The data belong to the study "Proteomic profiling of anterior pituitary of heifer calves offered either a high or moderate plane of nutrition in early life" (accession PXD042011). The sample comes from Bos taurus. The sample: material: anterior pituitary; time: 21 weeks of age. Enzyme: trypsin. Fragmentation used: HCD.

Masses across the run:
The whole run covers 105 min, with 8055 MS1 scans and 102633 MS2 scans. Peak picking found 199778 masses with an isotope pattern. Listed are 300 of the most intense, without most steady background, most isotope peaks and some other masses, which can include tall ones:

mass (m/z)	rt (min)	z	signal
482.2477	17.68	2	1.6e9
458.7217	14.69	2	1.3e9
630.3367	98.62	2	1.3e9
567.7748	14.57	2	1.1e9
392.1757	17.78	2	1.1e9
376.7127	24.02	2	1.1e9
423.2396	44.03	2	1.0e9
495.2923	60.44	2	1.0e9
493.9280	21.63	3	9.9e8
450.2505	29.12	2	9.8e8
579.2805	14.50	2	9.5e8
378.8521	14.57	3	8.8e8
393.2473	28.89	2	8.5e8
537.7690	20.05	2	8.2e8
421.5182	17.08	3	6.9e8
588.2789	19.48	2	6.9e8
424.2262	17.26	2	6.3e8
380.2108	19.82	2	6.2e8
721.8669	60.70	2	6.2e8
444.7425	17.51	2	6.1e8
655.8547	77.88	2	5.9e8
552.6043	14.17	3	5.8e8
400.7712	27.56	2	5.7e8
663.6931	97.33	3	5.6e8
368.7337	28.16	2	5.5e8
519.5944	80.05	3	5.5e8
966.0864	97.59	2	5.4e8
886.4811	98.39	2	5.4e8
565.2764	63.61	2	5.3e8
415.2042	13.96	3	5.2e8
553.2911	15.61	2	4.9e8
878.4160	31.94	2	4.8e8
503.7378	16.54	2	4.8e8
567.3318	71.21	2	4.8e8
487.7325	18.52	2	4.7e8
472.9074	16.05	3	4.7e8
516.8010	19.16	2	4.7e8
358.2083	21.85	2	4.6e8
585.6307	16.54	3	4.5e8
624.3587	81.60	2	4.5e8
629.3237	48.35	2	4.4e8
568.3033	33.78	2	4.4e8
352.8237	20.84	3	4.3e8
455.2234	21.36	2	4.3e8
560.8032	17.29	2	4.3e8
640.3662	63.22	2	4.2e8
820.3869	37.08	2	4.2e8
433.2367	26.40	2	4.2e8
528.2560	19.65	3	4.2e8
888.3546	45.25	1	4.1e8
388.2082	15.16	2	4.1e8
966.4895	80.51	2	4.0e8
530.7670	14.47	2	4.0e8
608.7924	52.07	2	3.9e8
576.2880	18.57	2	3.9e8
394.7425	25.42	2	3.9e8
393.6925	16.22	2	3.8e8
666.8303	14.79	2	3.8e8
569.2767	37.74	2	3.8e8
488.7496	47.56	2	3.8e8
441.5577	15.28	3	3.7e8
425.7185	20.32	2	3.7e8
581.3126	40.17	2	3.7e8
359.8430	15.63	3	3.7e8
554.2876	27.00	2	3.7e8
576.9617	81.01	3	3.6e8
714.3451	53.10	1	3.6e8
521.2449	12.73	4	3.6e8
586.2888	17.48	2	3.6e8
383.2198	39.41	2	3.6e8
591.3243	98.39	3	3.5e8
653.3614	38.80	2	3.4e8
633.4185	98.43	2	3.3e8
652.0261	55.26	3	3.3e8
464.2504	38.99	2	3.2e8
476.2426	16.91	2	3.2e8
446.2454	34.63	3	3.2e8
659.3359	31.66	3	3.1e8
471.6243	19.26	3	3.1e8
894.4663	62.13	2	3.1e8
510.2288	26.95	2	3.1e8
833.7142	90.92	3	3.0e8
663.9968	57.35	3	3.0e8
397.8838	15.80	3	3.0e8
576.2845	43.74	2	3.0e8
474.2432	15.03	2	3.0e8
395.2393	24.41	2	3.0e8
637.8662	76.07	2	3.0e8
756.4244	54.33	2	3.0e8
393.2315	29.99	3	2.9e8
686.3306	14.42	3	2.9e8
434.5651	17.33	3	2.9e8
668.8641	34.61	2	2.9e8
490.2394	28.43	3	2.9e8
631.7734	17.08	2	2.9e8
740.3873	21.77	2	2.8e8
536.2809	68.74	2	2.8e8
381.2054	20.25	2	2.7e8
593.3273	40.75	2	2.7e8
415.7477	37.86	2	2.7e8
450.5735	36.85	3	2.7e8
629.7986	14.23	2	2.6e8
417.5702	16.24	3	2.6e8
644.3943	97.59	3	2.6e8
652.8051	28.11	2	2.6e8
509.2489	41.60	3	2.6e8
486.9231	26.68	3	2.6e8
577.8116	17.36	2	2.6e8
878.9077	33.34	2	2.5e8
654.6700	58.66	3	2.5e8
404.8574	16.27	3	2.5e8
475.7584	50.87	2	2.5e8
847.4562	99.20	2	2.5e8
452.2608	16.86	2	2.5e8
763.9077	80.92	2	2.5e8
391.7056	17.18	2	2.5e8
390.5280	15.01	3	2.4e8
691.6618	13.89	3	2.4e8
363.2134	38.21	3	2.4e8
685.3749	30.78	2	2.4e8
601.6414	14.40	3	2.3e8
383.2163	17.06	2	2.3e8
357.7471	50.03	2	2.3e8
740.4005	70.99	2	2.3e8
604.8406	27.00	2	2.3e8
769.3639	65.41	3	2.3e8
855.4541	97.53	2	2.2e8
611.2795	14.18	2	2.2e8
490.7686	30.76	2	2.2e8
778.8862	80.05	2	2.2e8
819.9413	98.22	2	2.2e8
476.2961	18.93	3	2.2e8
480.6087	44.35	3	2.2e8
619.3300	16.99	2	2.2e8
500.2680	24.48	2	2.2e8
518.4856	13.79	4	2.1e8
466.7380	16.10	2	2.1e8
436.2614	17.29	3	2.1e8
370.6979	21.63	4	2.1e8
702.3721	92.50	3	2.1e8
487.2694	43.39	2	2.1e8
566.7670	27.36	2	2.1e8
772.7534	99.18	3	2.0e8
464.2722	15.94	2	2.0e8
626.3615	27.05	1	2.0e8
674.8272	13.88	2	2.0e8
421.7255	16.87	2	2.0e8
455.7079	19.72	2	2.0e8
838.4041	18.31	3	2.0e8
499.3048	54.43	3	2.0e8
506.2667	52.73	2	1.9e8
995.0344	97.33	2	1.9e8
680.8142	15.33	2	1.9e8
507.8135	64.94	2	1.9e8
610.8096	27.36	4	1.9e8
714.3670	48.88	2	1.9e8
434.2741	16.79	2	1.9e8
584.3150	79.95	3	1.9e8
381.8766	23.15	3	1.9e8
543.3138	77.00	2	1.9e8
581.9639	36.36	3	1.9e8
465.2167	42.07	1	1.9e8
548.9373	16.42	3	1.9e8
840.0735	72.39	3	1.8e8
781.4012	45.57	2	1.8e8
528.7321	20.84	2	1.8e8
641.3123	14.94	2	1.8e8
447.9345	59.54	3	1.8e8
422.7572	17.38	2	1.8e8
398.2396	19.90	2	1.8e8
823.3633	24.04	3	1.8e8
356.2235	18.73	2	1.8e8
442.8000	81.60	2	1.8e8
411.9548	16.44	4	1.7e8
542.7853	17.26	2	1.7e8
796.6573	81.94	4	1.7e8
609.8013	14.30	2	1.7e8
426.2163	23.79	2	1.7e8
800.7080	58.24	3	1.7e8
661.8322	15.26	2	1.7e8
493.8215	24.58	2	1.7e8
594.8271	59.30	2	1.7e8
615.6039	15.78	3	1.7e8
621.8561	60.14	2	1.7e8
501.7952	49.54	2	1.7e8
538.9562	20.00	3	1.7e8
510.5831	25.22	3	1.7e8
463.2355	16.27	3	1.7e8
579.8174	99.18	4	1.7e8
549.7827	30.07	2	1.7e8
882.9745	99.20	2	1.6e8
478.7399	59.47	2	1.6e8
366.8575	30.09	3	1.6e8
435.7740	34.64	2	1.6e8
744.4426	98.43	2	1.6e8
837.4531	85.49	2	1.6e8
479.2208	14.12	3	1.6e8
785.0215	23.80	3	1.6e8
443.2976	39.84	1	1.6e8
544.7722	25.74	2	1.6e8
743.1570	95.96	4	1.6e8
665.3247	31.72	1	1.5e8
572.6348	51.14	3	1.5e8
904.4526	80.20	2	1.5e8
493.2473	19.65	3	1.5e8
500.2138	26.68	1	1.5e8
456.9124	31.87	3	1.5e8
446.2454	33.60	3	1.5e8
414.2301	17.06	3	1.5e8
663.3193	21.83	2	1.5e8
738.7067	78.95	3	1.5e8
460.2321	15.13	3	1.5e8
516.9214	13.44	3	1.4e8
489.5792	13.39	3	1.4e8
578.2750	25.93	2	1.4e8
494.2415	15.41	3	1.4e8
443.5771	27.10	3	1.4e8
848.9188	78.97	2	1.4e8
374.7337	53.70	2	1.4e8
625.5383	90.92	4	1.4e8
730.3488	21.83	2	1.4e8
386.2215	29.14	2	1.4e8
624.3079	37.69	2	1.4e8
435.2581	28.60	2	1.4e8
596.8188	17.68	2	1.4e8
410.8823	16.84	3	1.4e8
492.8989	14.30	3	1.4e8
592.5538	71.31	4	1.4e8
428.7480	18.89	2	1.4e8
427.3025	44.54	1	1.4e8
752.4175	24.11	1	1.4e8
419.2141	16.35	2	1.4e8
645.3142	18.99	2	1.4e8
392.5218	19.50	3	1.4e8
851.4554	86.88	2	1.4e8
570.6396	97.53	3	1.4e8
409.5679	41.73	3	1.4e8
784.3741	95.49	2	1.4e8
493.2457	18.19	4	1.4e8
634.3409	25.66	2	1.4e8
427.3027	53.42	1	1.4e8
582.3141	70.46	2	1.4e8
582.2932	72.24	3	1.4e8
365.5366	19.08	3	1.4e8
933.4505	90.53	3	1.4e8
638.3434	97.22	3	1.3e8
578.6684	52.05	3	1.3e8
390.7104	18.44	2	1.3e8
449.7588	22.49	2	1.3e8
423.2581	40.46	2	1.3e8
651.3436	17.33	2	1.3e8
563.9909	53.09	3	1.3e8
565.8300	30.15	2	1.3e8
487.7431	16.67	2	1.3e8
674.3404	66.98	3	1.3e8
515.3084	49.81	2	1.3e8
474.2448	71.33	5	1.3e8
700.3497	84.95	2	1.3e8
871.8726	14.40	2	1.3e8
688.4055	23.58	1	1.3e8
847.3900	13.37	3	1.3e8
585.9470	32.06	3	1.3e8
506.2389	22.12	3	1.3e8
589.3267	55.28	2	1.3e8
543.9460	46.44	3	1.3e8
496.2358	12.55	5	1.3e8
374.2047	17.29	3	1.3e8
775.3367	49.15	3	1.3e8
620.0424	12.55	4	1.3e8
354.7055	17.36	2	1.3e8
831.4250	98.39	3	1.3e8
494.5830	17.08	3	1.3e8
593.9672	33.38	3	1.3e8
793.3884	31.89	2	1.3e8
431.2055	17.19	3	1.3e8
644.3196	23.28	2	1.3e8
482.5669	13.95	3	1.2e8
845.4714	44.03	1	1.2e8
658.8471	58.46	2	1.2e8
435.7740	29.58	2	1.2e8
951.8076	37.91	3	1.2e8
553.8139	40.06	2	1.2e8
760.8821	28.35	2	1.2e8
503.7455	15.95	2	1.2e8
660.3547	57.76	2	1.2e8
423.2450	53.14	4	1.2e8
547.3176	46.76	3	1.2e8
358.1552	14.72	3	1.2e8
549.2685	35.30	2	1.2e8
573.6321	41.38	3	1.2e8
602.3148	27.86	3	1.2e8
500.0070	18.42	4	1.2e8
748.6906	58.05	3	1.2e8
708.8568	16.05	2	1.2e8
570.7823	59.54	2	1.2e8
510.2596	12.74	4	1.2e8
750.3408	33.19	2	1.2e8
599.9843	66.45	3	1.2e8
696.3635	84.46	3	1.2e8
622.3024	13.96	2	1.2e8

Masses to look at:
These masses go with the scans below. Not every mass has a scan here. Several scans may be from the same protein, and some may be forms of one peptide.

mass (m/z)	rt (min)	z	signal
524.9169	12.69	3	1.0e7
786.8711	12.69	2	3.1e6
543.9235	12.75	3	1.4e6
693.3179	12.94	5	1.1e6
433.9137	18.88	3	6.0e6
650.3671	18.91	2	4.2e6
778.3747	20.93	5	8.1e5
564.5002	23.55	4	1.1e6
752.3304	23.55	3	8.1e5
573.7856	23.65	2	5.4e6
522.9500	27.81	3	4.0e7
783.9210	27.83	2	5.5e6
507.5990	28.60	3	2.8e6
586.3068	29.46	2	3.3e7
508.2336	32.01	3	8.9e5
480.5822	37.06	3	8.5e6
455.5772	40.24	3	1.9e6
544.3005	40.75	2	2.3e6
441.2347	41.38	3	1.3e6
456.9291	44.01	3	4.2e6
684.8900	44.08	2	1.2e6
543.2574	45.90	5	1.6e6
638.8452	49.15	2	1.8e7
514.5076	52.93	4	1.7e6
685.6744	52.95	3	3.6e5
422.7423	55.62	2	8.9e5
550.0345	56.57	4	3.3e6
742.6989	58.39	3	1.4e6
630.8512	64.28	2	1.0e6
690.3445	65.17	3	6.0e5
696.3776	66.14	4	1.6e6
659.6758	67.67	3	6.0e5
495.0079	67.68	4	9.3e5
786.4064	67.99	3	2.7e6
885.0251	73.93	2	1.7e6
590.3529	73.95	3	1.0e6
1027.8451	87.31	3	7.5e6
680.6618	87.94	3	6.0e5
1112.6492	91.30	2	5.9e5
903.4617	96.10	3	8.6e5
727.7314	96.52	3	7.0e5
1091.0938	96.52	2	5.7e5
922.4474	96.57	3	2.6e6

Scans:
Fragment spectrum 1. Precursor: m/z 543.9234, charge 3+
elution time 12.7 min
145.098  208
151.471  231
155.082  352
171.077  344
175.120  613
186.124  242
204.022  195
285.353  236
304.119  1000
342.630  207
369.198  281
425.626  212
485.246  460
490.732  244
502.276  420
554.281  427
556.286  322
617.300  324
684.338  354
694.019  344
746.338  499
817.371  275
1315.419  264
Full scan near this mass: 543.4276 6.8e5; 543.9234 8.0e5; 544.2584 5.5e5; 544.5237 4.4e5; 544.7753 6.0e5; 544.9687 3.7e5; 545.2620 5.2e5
Peptide call: [Carbamidomethyl]-ARAEAQEAEDQQAR (70%)
Fragment matches:
175.120  y1
502.276  y4
617.300  y5
746.338  y6
817.371  y7
485.246  b4
556.286  b5
684.338  b6

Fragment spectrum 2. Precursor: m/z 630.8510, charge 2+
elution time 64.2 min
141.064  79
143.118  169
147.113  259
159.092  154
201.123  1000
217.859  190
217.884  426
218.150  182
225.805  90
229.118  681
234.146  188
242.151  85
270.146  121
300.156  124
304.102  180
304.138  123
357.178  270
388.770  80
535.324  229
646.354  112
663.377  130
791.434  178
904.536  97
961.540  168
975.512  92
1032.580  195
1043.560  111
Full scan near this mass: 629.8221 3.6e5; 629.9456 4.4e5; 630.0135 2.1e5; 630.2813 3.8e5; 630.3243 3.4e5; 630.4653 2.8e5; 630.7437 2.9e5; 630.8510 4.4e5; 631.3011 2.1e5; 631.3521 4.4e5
Peptide call: DLAGIQQGFLAK (99%)
Fragment matches:
147.113  y1
218.150  y2
535.324  y5
663.377  y6
791.434  y7
904.536  y8
961.540  y9
1032.580  y10
229.118  b2
300.156  b3
357.178  b4
1043.560  b10
646.354  y6-NH3
201.123  a2
242.151  int. IQ

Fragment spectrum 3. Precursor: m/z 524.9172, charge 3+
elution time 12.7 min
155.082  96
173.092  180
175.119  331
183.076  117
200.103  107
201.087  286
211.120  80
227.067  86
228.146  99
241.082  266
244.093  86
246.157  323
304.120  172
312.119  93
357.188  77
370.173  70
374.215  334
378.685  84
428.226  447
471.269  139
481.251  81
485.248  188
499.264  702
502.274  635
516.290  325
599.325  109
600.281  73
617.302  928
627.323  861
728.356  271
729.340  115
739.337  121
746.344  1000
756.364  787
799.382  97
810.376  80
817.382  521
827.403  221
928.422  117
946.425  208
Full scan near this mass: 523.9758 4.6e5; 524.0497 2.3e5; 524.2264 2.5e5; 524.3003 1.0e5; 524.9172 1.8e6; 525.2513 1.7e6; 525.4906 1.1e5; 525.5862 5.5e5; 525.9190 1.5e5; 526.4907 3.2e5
Peptide call: ARAEAQEAEDQQAR (99%)
Fragment matches:
175.119  y1
246.157  y2
374.215  y3
502.274  y4
617.302  y5
746.344  y6
817.382  y7
946.425  y8
228.146  b2
428.226  b4
499.264  b5
627.323  b6
756.364  b7
378.685  b7++
827.403  b8
357.188  y3-NH3
485.248  y4-NH3
600.281  y5-NH3
928.422  y8-H2O
211.120  b2-NH3
481.251  b5-H2O
739.337  b7-NH3
370.173  b7-NH3++
810.376  b8-NH3
471.269  a5
599.325  a6
173.092  int. AE-CO
183.076  int. AE-H2O
200.103  int. AQ
201.087  int. AE
244.093  int. DQ

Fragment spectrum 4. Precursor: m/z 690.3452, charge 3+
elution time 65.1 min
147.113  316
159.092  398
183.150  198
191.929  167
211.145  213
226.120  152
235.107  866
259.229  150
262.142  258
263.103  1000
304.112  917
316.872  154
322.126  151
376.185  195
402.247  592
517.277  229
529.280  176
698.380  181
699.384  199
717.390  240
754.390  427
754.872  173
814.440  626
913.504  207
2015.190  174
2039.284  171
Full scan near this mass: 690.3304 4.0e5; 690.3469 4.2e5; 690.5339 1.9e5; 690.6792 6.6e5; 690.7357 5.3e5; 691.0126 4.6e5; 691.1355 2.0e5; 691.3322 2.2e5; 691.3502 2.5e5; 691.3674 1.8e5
Peptide call: DFIWGHREDVPSLDGAVR (90%)
Fragment matches:
402.247  y4
517.277  y5
717.390  y7
814.440  y8
913.504  y9
754.390  y14++
263.103  b2
376.185  b3
699.384  y7-H2O
235.107  a2
159.092  immonium W

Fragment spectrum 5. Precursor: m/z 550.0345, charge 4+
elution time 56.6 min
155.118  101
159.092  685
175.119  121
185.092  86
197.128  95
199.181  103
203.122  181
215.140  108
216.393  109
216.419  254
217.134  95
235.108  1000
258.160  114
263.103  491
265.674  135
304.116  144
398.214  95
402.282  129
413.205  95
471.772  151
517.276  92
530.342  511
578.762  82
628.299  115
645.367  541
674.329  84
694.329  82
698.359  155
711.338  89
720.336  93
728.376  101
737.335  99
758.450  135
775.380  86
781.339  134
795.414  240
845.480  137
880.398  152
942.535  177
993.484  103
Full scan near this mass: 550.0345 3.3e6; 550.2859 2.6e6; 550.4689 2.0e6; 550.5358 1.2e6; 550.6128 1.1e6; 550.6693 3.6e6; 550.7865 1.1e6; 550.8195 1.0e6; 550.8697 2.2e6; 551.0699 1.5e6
Relative to scan 4, the neutral mass is about 128.10 Da heavier. Shared peaks include scan 4's b2. Moved by the same mass: scan 4's y4 to 530.342 (y5 here), y5 to 645.367 (y6 here), y7 to 845.480 (y8 here), y8 to 942.535 (y9 here).
Peptide call: DFIWGHREDVPSLDGAVRK (90%)
Fragment matches:
402.282  y3
530.342  y5
265.674  y5++
645.367  y6
758.450  y7
845.480  y8
942.535  y9
471.772  y9++
263.103  b2
578.762  b9++
628.299  b10++
720.336  b12++
711.338  b12-H2O++
235.108  a2
185.092  int. PS
197.128  int. VP
413.205  int. PSLD
159.092  immonium W

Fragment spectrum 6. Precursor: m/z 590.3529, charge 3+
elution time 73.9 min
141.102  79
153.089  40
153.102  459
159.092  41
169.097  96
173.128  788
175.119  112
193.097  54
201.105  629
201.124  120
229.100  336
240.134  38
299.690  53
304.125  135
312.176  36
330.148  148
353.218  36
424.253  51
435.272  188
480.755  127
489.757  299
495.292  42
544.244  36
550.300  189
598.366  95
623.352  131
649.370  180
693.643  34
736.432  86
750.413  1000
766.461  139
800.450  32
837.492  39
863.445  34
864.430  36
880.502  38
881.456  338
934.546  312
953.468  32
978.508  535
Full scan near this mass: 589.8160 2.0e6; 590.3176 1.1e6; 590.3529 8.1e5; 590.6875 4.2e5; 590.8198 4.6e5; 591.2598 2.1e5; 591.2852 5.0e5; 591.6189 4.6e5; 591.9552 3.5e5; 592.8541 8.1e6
Peptide call: PAALAAQLVPAPAPAAALR (99%)
Fragment matches:
175.119  y1
598.366  y6
299.690  y6++
766.461  y8
837.492  y9
934.546  y10
169.097  b2
240.134  b3
353.218  b4
424.253  b5
495.292  b6
623.352  b7
736.432  b8
141.102  a2

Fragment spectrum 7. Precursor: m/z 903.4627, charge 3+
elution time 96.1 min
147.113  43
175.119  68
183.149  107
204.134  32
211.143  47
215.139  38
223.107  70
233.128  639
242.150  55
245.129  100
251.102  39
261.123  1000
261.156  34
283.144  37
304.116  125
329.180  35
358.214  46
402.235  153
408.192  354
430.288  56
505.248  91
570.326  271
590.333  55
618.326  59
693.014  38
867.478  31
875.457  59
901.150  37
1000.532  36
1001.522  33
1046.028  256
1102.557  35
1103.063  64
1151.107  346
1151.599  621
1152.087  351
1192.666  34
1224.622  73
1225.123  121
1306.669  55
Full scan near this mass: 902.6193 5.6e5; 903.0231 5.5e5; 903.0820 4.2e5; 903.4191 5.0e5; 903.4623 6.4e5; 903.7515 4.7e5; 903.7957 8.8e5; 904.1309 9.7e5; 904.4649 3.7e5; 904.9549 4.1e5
Peptide call: PYFPIPEDYTFIQNVPLEDRVR (90%)
Fragment matches:
175.119  y1
430.288  y3
875.457  y14++
1046.028  y17++
1102.557  y18++
1151.107  y19++
1224.622  y20++
261.123  b2
408.192  b3
505.248  b4
618.326  b5
867.478  y7-NH3
233.128  a2
590.333  a5
183.149  int. PI-CO
211.143  int. PI
242.150  int. IQ
245.129  int. FP
358.214  int. FPI
1103.063  y18++ isotope
1151.599  y19++ isotope
1225.123  y20++ isotope

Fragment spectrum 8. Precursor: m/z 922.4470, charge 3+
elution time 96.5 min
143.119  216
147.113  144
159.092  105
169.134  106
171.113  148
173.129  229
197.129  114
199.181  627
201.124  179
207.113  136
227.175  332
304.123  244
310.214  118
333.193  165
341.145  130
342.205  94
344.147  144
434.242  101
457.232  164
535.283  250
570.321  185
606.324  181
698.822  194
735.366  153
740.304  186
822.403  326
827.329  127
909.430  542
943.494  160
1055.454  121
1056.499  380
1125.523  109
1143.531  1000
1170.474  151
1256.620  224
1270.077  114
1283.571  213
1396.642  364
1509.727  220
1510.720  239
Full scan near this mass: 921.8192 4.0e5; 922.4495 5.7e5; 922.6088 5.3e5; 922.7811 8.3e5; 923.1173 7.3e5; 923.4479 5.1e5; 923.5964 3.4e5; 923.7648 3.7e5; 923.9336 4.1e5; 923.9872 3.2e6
Peptide call: ILDDLSPHDQFDLISFSSEATTWK (99%)
Fragment matches:
147.113  y1
333.193  y2
434.242  y3
535.283  y4
606.324  y5
735.366  y6
822.403  y7
909.430  y8
1056.499  y9
1143.531  y10
1256.620  y11
1270.077  y22++
227.175  b2
342.205  b3
457.232  b4
570.321  b5
1396.642  b12
698.822  b12++
1509.727  b13
1125.523  y10-H2O
199.181  a2
173.129  int. LS-CO
201.124  int. LS
344.147  int. LDD
740.304  int. PHDQFD
159.092  immonium W
1510.720  b13 isotope

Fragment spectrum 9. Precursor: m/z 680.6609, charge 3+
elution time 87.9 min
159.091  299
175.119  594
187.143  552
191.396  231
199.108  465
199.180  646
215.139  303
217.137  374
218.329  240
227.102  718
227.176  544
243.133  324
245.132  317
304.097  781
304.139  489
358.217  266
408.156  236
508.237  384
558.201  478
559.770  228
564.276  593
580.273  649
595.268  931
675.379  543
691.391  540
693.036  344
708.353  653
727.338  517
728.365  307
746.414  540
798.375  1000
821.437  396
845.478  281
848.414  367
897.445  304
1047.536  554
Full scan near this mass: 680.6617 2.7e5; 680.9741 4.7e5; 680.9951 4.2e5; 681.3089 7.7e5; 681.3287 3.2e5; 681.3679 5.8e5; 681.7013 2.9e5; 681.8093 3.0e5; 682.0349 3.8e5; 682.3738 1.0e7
Peptide call: TLQPEPDYGAAVAFFEER (90%)
Fragment matches:
175.119  y1
580.273  y4
727.338  y5
798.375  y6
897.445  y7
215.139  b2
187.143  a2

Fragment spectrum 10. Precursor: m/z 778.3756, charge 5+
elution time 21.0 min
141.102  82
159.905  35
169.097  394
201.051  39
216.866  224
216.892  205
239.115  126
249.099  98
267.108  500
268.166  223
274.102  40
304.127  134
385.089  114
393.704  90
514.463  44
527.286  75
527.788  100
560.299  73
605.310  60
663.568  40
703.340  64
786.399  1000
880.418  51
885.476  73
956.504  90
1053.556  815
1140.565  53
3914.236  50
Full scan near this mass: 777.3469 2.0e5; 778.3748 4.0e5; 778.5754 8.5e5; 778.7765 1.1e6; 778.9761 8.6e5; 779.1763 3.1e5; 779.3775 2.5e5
Peptide call: HEPLQPAAHHSAEPAEAGKAETSEGSGSAPAVPEASASPK (60%)
Fragment matches:
560.299  y6
786.399  y8
393.704  y8++
885.476  y9
956.504  y10
1053.556  y11
527.286  y11++
267.108  b2
605.310  b5
703.340  b13++
249.099  b2-H2O
239.115  a2
141.102  int. PA-CO
169.097  int. PA
268.166  int. PAV
274.102  int. SEG

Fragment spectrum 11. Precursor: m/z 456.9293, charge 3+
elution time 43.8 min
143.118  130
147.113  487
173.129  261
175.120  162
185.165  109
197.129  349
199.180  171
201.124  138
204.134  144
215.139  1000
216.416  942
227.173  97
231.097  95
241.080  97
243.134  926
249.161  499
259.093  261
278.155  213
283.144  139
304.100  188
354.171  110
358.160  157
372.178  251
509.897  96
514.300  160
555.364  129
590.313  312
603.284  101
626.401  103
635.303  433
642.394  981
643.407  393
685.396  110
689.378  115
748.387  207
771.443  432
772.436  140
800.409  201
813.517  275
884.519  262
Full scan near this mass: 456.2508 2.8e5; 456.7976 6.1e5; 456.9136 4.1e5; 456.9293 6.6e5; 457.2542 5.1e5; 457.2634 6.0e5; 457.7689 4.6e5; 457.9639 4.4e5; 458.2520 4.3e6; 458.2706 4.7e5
Peptide call: IEEIIEPLREK (99%)
Fragment matches:
147.113  y1
642.394  y5
771.443  y6
884.519  y7
243.134  b2
372.178  b3
354.171  b3-H2O
215.139  a2

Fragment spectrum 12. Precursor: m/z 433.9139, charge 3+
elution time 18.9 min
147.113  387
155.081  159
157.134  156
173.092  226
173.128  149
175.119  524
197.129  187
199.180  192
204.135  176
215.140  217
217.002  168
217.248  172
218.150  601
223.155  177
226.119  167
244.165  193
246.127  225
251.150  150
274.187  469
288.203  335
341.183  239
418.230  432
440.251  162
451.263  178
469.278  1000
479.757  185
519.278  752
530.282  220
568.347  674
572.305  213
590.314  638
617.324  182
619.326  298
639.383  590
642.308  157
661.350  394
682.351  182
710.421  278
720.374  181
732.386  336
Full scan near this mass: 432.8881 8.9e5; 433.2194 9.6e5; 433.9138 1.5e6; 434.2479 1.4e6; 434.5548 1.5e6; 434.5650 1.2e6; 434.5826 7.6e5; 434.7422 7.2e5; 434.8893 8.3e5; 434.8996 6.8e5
Peptide call: KPGSVVAAATAEAK (99%)
Fragment matches:
147.113  y1
218.150  y2
418.230  y4
519.278  y5
590.314  y6
661.350  y7
732.386  y8
469.278  b5
568.347  b6
639.383  b7
710.421  b8
572.305  y6-H2O
451.263  b5-H2O
155.081  int. PG
173.092  int. AT
341.183  int. PGSV
440.251  int. PGSVV

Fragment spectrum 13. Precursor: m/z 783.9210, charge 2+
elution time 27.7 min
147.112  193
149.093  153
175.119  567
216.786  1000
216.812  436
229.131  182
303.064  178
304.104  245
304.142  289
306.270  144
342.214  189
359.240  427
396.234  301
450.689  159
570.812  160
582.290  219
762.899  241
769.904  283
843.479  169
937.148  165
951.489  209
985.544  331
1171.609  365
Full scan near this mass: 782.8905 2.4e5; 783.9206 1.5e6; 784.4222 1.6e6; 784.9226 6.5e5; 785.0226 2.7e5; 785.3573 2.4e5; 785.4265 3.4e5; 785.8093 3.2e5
Peptide call: AAPRGEAAGAVQELAR (90%)
Fragment matches:
175.119  y1
359.240  y3
843.479  y8
985.544  y10
1171.609  y12
396.234  b4
582.290  b6
951.489  b11
229.131  y2-NH3
342.214  y3-NH3

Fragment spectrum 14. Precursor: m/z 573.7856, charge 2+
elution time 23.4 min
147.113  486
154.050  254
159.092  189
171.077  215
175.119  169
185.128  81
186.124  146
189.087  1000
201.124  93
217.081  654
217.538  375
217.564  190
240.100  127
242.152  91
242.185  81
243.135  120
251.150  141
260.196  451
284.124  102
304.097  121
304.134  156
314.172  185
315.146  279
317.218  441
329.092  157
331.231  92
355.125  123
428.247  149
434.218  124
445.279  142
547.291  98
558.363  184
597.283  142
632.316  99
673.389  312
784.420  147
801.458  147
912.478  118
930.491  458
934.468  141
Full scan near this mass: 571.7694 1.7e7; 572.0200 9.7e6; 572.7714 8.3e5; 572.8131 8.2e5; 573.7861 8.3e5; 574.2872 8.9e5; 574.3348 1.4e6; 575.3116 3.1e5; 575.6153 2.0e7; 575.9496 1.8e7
Peptide call: SEEQDLQGLK (99%)
Fragment matches:
147.113  y1
260.196  y2
317.218  y3
445.279  y4
558.363  y5
673.389  y6
801.458  y7
930.491  y8
217.081  b2
242.185  y2-H2O
428.247  y4-NH3
784.420  y7-NH3
912.478  y8-H2O
189.087  a2
242.152  int. LQ

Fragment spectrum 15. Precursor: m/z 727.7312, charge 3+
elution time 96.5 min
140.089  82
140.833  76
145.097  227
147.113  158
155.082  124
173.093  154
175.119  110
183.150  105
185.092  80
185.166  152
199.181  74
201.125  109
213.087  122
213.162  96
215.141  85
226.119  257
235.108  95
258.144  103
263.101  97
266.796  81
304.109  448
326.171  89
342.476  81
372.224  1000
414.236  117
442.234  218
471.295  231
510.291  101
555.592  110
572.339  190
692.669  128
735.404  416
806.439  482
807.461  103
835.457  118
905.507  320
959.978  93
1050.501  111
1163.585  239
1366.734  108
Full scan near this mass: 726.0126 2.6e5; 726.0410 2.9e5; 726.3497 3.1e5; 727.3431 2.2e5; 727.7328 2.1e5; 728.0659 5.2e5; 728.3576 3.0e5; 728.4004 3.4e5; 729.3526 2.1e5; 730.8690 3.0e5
Peptide call: SSGPIPDLPEGIIVAYTVPQK (99%)
Fragment matches:
147.113  y1
372.224  y3
471.295  y4
572.339  y5
735.404  y6
806.439  y7
905.507  y8
442.234  b5
1050.501  b11
1163.585  b12
258.144  y2-NH3
414.236  a5
155.082  int. GP
185.092  int. PD-CO
185.166  int. IV-CO
201.125  int. TV
213.087  int. PD
213.162  int. IV
226.119  int. PQ
235.108  int. AY
326.171  int. IPD
510.291  int. PEGII

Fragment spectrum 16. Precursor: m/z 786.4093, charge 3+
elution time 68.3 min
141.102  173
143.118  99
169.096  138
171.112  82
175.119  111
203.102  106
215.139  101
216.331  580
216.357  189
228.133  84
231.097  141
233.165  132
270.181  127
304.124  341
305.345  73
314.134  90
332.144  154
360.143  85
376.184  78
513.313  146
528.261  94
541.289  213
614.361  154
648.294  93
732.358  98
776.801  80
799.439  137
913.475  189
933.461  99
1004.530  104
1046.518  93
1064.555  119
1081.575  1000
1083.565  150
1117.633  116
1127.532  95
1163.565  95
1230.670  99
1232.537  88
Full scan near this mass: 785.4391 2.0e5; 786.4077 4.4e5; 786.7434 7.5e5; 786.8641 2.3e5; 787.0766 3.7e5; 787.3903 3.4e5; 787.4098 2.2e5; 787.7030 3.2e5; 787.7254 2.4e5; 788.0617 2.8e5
Peptide call: TETITGFQVDAIPANGQTPIQR (90%)
Fragment matches:
175.119  y1
513.313  y4
614.361  y5
799.439  y7
913.475  y8
1081.575  y10
541.289  y10++
231.097  b2
332.144  b3
1163.565  b11
1064.555  y10-NH3
1004.530  y19-H2O++
314.134  b3-H2O
528.261  b5-H2O
732.358  b7-H2O
203.102  a2
141.102  int. PA-CO
169.096  int. PA
215.139  int. TI
228.133  int. QV

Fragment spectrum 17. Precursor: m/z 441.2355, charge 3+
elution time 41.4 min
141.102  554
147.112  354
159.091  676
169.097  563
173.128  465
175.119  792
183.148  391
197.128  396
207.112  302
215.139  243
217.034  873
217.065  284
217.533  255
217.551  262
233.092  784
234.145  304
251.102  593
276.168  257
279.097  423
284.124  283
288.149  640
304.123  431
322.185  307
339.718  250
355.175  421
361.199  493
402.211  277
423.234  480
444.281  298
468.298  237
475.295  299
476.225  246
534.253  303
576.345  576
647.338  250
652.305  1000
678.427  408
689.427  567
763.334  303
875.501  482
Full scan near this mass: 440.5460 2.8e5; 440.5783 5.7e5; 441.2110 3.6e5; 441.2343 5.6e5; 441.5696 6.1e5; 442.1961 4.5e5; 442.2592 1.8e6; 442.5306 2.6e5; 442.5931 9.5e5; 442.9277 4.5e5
Peptide call: YDPAWLTATRK (99%)
Fragment matches:
147.112  y1
475.295  y4
576.345  y5
689.427  y6
875.501  y7
279.097  b2
251.102  a2
284.124  int. DPA
355.175  int. PAW
159.091  immonium W

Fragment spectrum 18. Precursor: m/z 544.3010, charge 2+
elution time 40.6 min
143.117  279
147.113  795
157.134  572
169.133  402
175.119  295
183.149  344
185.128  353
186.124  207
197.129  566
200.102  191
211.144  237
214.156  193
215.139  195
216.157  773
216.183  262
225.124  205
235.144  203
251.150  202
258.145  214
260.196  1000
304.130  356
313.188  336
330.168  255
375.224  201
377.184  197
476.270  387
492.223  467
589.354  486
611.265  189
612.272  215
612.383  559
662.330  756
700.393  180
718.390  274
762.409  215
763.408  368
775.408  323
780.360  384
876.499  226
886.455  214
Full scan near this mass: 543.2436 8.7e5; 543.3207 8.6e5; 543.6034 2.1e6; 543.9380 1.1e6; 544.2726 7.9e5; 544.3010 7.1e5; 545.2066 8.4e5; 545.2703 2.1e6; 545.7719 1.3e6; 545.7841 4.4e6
Peptide call: ALQLGLGC[Carbamidomethyl]QK (99%)
Fragment matches:
147.113  y1
492.223  y4
662.330  y6
775.408  y7
185.128  b2
313.188  b3
258.145  y2-NH3
157.134  a2
Likely also present: AQLHDTNMELTDLK, charge 3, m/z 543.60; its peaks: b2 200.102, y2 260.196, y3 375.224, y4 476.270, y5 589.354, b7 780.360

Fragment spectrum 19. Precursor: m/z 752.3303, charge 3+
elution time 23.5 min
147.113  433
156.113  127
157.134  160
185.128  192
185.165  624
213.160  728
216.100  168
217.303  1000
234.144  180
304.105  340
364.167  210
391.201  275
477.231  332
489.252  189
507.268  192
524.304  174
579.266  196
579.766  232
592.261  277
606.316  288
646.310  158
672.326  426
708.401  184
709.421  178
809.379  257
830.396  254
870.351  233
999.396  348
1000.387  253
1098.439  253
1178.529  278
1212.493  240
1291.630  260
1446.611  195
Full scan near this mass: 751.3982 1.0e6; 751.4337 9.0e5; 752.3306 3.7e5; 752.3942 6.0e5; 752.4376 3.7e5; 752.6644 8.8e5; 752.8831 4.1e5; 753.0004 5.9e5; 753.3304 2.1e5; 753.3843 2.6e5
Peptide call: RMVNNGHSFNVEYDDSQDK (99%)
Fragment matches:
147.113  y1
477.231  y4
592.261  y5
870.351  y7
999.396  y8
1098.439  y9
1212.493  y10
1446.611  y12
672.326  b6
809.379  b7
579.266  b10++
579.766  b10++ isotope

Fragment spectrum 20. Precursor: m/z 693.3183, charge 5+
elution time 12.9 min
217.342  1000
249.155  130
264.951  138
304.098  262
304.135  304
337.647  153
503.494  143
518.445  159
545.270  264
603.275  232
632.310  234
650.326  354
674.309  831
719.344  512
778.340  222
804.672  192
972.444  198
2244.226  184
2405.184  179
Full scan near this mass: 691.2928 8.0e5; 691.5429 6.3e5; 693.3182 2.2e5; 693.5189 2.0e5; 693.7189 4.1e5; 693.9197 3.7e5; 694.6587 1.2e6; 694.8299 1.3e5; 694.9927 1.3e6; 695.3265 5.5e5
Peptide call: ERSTEAPGGSSEAASHAPGKPSGGSGGEHASSGGAGGAR (60%)
Fragment matches:
545.270  y7
632.310  y8
719.344  y9
778.340  y19++
603.275  b5
674.309  b6
972.444  b10

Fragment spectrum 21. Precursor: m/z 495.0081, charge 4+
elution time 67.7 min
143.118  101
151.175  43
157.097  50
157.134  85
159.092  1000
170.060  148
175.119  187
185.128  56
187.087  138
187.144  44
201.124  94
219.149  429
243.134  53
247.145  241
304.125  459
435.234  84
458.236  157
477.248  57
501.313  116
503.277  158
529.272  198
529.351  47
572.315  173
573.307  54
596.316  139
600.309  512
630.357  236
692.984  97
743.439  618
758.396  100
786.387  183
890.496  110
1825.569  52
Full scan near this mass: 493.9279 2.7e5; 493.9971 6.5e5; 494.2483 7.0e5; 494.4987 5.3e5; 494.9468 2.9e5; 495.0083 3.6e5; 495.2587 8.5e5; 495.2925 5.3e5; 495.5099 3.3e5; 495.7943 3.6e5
Peptide call: SRVDAAWWAETLRPYR (90%)
Fragment matches:
175.119  y1
435.234  y3
503.277  y8++
596.316  y9++
458.236  b4
529.272  b5
600.309  b6
786.387  b7
572.315  a6
758.396  a7
159.092  immonium W

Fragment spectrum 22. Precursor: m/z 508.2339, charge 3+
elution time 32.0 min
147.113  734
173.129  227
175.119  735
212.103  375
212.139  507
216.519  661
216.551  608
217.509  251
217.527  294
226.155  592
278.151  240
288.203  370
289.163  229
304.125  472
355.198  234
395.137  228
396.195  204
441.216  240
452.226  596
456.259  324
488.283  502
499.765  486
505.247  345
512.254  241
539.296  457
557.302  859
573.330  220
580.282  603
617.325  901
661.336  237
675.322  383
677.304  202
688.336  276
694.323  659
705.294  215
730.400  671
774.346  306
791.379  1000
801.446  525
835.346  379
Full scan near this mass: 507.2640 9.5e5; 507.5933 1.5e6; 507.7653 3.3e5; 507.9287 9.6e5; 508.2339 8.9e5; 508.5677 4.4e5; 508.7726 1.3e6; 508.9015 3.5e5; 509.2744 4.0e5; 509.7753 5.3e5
Peptide call: RVAETMC[Carbamidomethyl]YAYMK (99%)
Fragment matches:
147.113  y1
278.151  y2
441.216  y3
512.254  y4
675.322  y5
835.346  y6
456.259  b4
557.302  b5
688.336  b6
539.296  b5-H2O
395.137  int. C[Carbamidomethyl]YA

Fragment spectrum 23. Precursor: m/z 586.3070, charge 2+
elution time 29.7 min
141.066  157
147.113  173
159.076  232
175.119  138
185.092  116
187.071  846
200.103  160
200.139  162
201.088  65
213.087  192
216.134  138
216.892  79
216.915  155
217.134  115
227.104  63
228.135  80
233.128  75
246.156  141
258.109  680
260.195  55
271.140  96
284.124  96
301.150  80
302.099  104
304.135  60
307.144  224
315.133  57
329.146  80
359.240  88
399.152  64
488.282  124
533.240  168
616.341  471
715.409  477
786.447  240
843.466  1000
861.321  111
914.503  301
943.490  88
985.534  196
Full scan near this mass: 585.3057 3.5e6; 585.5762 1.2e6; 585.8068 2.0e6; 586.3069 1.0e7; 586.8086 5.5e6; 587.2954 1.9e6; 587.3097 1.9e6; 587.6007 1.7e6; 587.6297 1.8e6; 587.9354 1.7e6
Compared with scan 13, this peptide measures about 395.23 Da lighter. The peaks in common include scan 13's y1, y3, y8 and y10.
Peptide call: GEAAGAVQELAR (99%)
Fragment matches:
175.119  y1
246.156  y2
359.240  y3
488.282  y4
616.341  y5
715.409  y6
786.447  y7
843.466  y8
914.503  y9
985.534  y10
187.071  b2
258.109  b3
329.146  b4
159.076  a2
301.150  a4
200.103  int. AAG
200.139  int. VQ-CO
201.088  int. EA
228.135  int. VQ
271.140  int. AAGA

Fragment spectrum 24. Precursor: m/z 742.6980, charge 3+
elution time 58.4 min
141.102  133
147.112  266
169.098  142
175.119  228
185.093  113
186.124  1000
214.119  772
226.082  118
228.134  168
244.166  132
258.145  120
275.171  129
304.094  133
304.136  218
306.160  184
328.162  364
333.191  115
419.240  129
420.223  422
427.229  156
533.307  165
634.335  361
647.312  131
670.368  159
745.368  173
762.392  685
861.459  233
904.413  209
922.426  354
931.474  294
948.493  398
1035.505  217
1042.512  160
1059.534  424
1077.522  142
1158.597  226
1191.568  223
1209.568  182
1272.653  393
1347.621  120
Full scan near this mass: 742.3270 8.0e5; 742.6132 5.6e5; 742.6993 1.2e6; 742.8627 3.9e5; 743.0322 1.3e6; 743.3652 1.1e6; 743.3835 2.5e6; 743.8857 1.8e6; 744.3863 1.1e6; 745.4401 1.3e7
Peptide call: VREFDSSTLNESVQNTIMR (99%)
Fragment matches:
175.119  y1
306.160  y2
419.240  y3
634.335  y5
762.392  y6
861.459  y7
948.493  y8
1077.522  y9
1191.568  y10
647.312  b5
922.426  b8
1035.505  b9
904.413  b16++
745.368  y6-NH3
931.474  y8-NH3
1059.534  y9-H2O
1347.621  b12-H2O
228.134  int. LN

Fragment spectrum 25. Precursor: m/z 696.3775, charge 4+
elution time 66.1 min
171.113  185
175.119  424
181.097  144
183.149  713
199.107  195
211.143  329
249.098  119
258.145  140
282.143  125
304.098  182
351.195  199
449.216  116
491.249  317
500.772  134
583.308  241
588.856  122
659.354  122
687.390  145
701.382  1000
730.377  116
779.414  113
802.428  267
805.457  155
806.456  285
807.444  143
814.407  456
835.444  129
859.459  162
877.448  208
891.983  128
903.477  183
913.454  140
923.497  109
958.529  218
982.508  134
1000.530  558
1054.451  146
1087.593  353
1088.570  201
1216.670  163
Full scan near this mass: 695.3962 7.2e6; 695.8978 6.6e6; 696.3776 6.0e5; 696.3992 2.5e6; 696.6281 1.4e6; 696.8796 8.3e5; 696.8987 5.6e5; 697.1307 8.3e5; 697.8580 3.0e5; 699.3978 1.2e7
Peptide call: PLPDHVSIVEPKDEILPTTPISEQK (90%)
Fragment matches:
491.249  y4
701.382  y6
351.195  y6++
802.428  y7
903.477  y8
1000.530  y9
500.772  y9++
211.143  b2
659.354  b6
859.459  b8
958.529  b9
1087.593  b10
835.444  b15++
891.983  b16++
258.145  y2-NH3
982.508  y9-H2O
183.149  a2
171.113  int. PT-CO
181.097  int. PT-H2O
199.107  int. PT
449.216  int. PDHV
583.308  int. PKDEI

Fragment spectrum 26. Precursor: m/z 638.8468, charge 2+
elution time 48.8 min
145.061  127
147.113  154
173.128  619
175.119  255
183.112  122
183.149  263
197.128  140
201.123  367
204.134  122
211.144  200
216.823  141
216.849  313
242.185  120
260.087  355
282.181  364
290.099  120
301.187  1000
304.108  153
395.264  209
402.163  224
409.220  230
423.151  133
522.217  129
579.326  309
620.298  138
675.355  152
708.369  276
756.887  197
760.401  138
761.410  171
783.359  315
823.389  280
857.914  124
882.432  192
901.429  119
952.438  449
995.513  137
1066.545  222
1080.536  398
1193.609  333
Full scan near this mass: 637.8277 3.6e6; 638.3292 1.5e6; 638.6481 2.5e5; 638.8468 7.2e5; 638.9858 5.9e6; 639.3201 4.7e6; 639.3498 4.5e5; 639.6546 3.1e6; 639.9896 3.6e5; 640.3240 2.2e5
Peptide call: PLALVYGEATSR (99%)
Fragment matches:
175.119  y1
620.298  y6
783.359  y7
882.432  y8
995.513  y9
1066.545  y10
211.144  b2
282.181  b3
395.264  b4
183.149  a2

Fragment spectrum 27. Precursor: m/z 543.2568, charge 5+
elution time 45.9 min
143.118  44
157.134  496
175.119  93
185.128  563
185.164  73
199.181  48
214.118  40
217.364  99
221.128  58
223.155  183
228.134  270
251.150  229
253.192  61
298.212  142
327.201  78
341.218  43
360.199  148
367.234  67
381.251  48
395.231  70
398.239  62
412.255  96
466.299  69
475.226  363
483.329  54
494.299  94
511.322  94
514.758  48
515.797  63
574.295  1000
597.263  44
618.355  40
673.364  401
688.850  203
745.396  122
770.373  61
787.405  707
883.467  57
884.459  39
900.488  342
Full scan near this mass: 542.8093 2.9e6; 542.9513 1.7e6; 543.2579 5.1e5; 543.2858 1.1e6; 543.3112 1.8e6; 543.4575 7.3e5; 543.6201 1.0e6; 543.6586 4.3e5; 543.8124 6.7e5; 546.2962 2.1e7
Peptide call: LVQFHFHWGSSDDQGSEHTVDRK (60%)
Fragment matches:
618.355  y5
884.459  y7
514.758  y9++
341.218  b3
185.164  a2
Likely also present: ALLNVVDNAR, charge 2, m/z 542.81; its peaks: y1 175.119, b2 185.128, b3 298.212, y3 360.199, b4 412.255, y4 475.226, b5 511.322, y5 574.295, y6 673.364, y7 787.405, y8 900.488

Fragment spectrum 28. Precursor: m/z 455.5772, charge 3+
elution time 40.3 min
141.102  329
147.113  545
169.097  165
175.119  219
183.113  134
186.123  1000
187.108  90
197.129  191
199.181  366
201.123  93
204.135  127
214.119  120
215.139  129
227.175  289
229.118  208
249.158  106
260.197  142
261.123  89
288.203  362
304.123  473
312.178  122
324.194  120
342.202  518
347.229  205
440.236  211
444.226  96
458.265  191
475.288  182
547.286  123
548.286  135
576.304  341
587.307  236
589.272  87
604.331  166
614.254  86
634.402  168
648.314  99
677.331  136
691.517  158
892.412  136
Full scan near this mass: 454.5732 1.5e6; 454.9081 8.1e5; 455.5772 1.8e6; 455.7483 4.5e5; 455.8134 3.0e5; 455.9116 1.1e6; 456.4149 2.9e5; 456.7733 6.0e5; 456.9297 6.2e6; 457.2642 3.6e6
Peptide call: NVYRDLEQSIK (99%)
Fragment matches:
147.113  y1
260.197  y2
347.229  y3
475.288  y4
604.331  y5
576.304  y9++
214.119  b2
648.314  b5
458.265  y4-NH3
587.307  y5-NH3
186.123  a2
548.286  int. YRDL

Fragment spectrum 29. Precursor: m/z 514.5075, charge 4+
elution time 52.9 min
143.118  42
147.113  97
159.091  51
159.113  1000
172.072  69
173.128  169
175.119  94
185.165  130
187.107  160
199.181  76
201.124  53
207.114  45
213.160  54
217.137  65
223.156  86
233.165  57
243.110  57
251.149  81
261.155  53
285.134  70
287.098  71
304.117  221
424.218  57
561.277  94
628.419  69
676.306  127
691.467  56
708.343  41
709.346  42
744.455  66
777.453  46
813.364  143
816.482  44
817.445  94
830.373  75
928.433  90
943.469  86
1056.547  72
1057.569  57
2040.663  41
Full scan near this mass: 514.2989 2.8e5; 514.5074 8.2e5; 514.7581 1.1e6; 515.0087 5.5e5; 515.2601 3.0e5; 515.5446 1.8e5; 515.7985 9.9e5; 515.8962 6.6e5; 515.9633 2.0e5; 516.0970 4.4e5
Peptide call: SVMLDRAENLLHDHYGGK (90%)
Fragment matches:
147.113  y1
261.155  y3
424.218  y4
561.277  y5
676.306  y6
813.364  y7
187.107  b2
159.113  a2
223.156  int. LH-CO
251.149  int. LH

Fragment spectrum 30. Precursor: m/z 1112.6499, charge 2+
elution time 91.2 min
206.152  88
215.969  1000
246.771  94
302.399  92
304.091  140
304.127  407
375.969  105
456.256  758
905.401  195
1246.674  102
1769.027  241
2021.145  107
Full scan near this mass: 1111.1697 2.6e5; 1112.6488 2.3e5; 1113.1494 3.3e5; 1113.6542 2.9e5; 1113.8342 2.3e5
Peptide call: ARLDPAALAAQLVPAPAPAAALR (60%)
Fragment matches:
1769.027  y19
456.256  b4

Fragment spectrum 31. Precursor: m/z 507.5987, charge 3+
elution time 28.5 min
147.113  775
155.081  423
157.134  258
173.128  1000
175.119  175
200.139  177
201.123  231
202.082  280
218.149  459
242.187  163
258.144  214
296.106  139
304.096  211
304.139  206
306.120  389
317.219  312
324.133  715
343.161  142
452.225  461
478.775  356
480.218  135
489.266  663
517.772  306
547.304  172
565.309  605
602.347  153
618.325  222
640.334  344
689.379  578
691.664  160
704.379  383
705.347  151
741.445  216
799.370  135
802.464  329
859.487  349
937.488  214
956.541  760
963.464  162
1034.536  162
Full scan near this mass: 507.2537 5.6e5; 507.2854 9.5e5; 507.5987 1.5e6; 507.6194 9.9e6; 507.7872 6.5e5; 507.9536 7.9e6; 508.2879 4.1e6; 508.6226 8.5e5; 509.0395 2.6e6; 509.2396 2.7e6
Peptide call: SLGAASPPLAEASGHR (90%)
Fragment matches:
175.119  y1
937.488  y9
1034.536  y10
517.772  y10++
201.123  b2
258.144  b3
173.128  a2

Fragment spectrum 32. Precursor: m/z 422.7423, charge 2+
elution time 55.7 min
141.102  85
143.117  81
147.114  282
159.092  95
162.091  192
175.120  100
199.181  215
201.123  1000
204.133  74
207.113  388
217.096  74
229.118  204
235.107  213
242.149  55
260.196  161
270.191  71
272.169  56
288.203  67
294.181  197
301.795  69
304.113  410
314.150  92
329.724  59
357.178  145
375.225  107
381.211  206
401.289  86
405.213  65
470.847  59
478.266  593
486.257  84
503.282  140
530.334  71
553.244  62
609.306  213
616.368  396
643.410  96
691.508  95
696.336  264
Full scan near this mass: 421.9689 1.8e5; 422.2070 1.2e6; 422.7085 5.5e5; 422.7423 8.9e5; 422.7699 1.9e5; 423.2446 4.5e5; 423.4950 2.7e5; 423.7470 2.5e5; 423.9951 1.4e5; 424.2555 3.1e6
Peptide call: DLLQDLK (85%)
Fragment matches:
147.114  y1
260.196  y2
375.225  y3
503.282  y4
616.368  y5
229.118  b2
486.257  y4-NH3
201.123  a2
357.178  int. LQD

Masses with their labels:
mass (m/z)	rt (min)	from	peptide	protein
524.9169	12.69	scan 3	ARAEAQEAEDQQAR	PCSK1N
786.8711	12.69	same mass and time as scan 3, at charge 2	ARAEAQEAEDQQAR	PCSK1N
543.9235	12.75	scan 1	[Carbamidomethyl]-ARAEAQEAEDQQAR (uncertain)	PCSK1N, if the peptide is right
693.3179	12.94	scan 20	ERSTEAPGGSSEAASHAPGKPSGGSGGEHASSGGAGGAR (uncertain)	XPC, if the peptide is right
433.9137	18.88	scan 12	KPGSVVAAATAEAK	MECP2
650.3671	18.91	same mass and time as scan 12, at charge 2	KPGSVVAAATAEAK	MECP2
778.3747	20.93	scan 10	HEPLQPAAHHSAEPAEAGKAETSEGSGSAPAVPEASASPK (uncertain)	MECP2, if the peptide is right
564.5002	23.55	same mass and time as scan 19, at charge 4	RMVNNGHSFNVEYDDSQDK	CA2
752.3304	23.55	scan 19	RMVNNGHSFNVEYDDSQDK	CA2
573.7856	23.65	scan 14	SEEQDLQGLK	MECP2
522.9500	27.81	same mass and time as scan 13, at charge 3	AAPRGEAAGAVQELAR	PCSK1N
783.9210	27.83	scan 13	AAPRGEAAGAVQELAR	PCSK1N
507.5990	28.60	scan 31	SLGAASPPLAEASGHR	PCSK1N
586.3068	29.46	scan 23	GEAAGAVQELAR	PCSK1N
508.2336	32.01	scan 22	RVAETMC[Carbamidomethyl]YAYMK	UXS1
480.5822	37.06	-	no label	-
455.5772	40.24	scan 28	NVYRDLEQSIK	PACSIN2
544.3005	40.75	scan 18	ALQLGLGC[Carbamidomethyl]QK	ACY1
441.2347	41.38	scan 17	YDPAWLTATRK	XPC
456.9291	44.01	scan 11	IEEIIEPLREK	UXS1
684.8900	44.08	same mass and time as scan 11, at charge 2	IEEIIEPLREK	UXS1
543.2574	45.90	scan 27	LVQFHFHWGSSDDQGSEHTVDRK (uncertain)	CA2, if the peptide is right
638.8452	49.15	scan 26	PLALVYGEATSR	CA2
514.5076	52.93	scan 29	SVMLDRAENLLHDHYGGK	pofut2
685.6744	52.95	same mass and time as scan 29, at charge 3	SVMLDRAENLLHDHYGGK	pofut2
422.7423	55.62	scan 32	DLLQDLK	CDC73
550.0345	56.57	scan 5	DFIWGHREDVPSLDGAVRK	pofut2
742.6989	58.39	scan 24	VREFDSSTLNESVQNTIMR	YIPF6
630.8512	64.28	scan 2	DLAGIQQGFLAK	BAG1
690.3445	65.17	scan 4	DFIWGHREDVPSLDGAVR	pofut2
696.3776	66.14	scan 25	PLPDHVSIVEPKDEILPTTPISEQK	RPS3
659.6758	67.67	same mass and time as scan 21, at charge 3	SRVDAAWWAETLRPYR	XPC
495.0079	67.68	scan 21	SRVDAAWWAETLRPYR	XPC
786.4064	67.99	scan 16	TETITGFQVDAIPANGQTPIQR	FN1
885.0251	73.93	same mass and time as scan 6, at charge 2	PAALAAQLVPAPAPAAALR	PCSK1N
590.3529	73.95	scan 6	PAALAAQLVPAPAPAAALR	PCSK1N
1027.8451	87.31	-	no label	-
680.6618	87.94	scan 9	TLQPEPDYGAAVAFFEER	ACY1
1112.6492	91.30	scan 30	ARLDPAALAAQLVPAPAPAAALR (uncertain)	PCSK1N, if the peptide is right
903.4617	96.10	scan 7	PYFPIPEDYTFIQNVPLEDRVR	HNRNPU
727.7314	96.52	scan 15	SSGPIPDLPEGIIVAYTVPQK	UBA5
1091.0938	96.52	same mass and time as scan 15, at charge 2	SSGPIPDLPEGIIVAYTVPQK	UBA5
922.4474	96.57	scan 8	ILDDLSPHDQFDLISFSSEATTWK	ITIH4

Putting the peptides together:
- Scans 3, 6, 13, 23 and 31: 5 peptides of Proprotein convertase subtilisin/kexin type 1 inhibitor (PCSK1N, F6Q794). These scans cover residues 86-101, 106-121, 135-148 and 191-209 of its 303 residues. Scans 1 and 30 may belong here too.
- Scans 4, 5 and 29: 3 peptides of GDP-fucose protein O-fucosyltransferase 2 (pofut2, Q7YRE5). These scans cover residues 214-231 and 297-315 of its 459 residues.
- Scans 9 and 18: 2 peptides of N-acyl-aliphatic-L-amino acid amidohydrolase (ACY1, F6REA4). These scans cover residues 24-51 of its 408 residues.
- Scans 11 and 22: 2 peptides of UDP-glucuronic acid decarboxylase 1 (UXS1, E1BMI4). These scans cover residues 60-70 and 241-252 of its 425 residues.
- Scans 12 and 14: 2 peptides of Methyl-CpG-binding protein 2 (MECP2, A0AAA9RUJ0). These scans cover residues 25-34 and 283-296 of its 498 residues. Scan 10 may belong here too.
- Scans 17 and 21: 2 peptides of p125 (XPC, E1BDJ1). These scans cover residues 577-603 of its 928 residues. Scan 20 may belong here too.
- Scans 19 and 26: 2 peptides of Carbonic anhydrase 2 (CA2, P00921). These scans cover residues 46-76 of its 260 residues. Scan 27 may belong here too.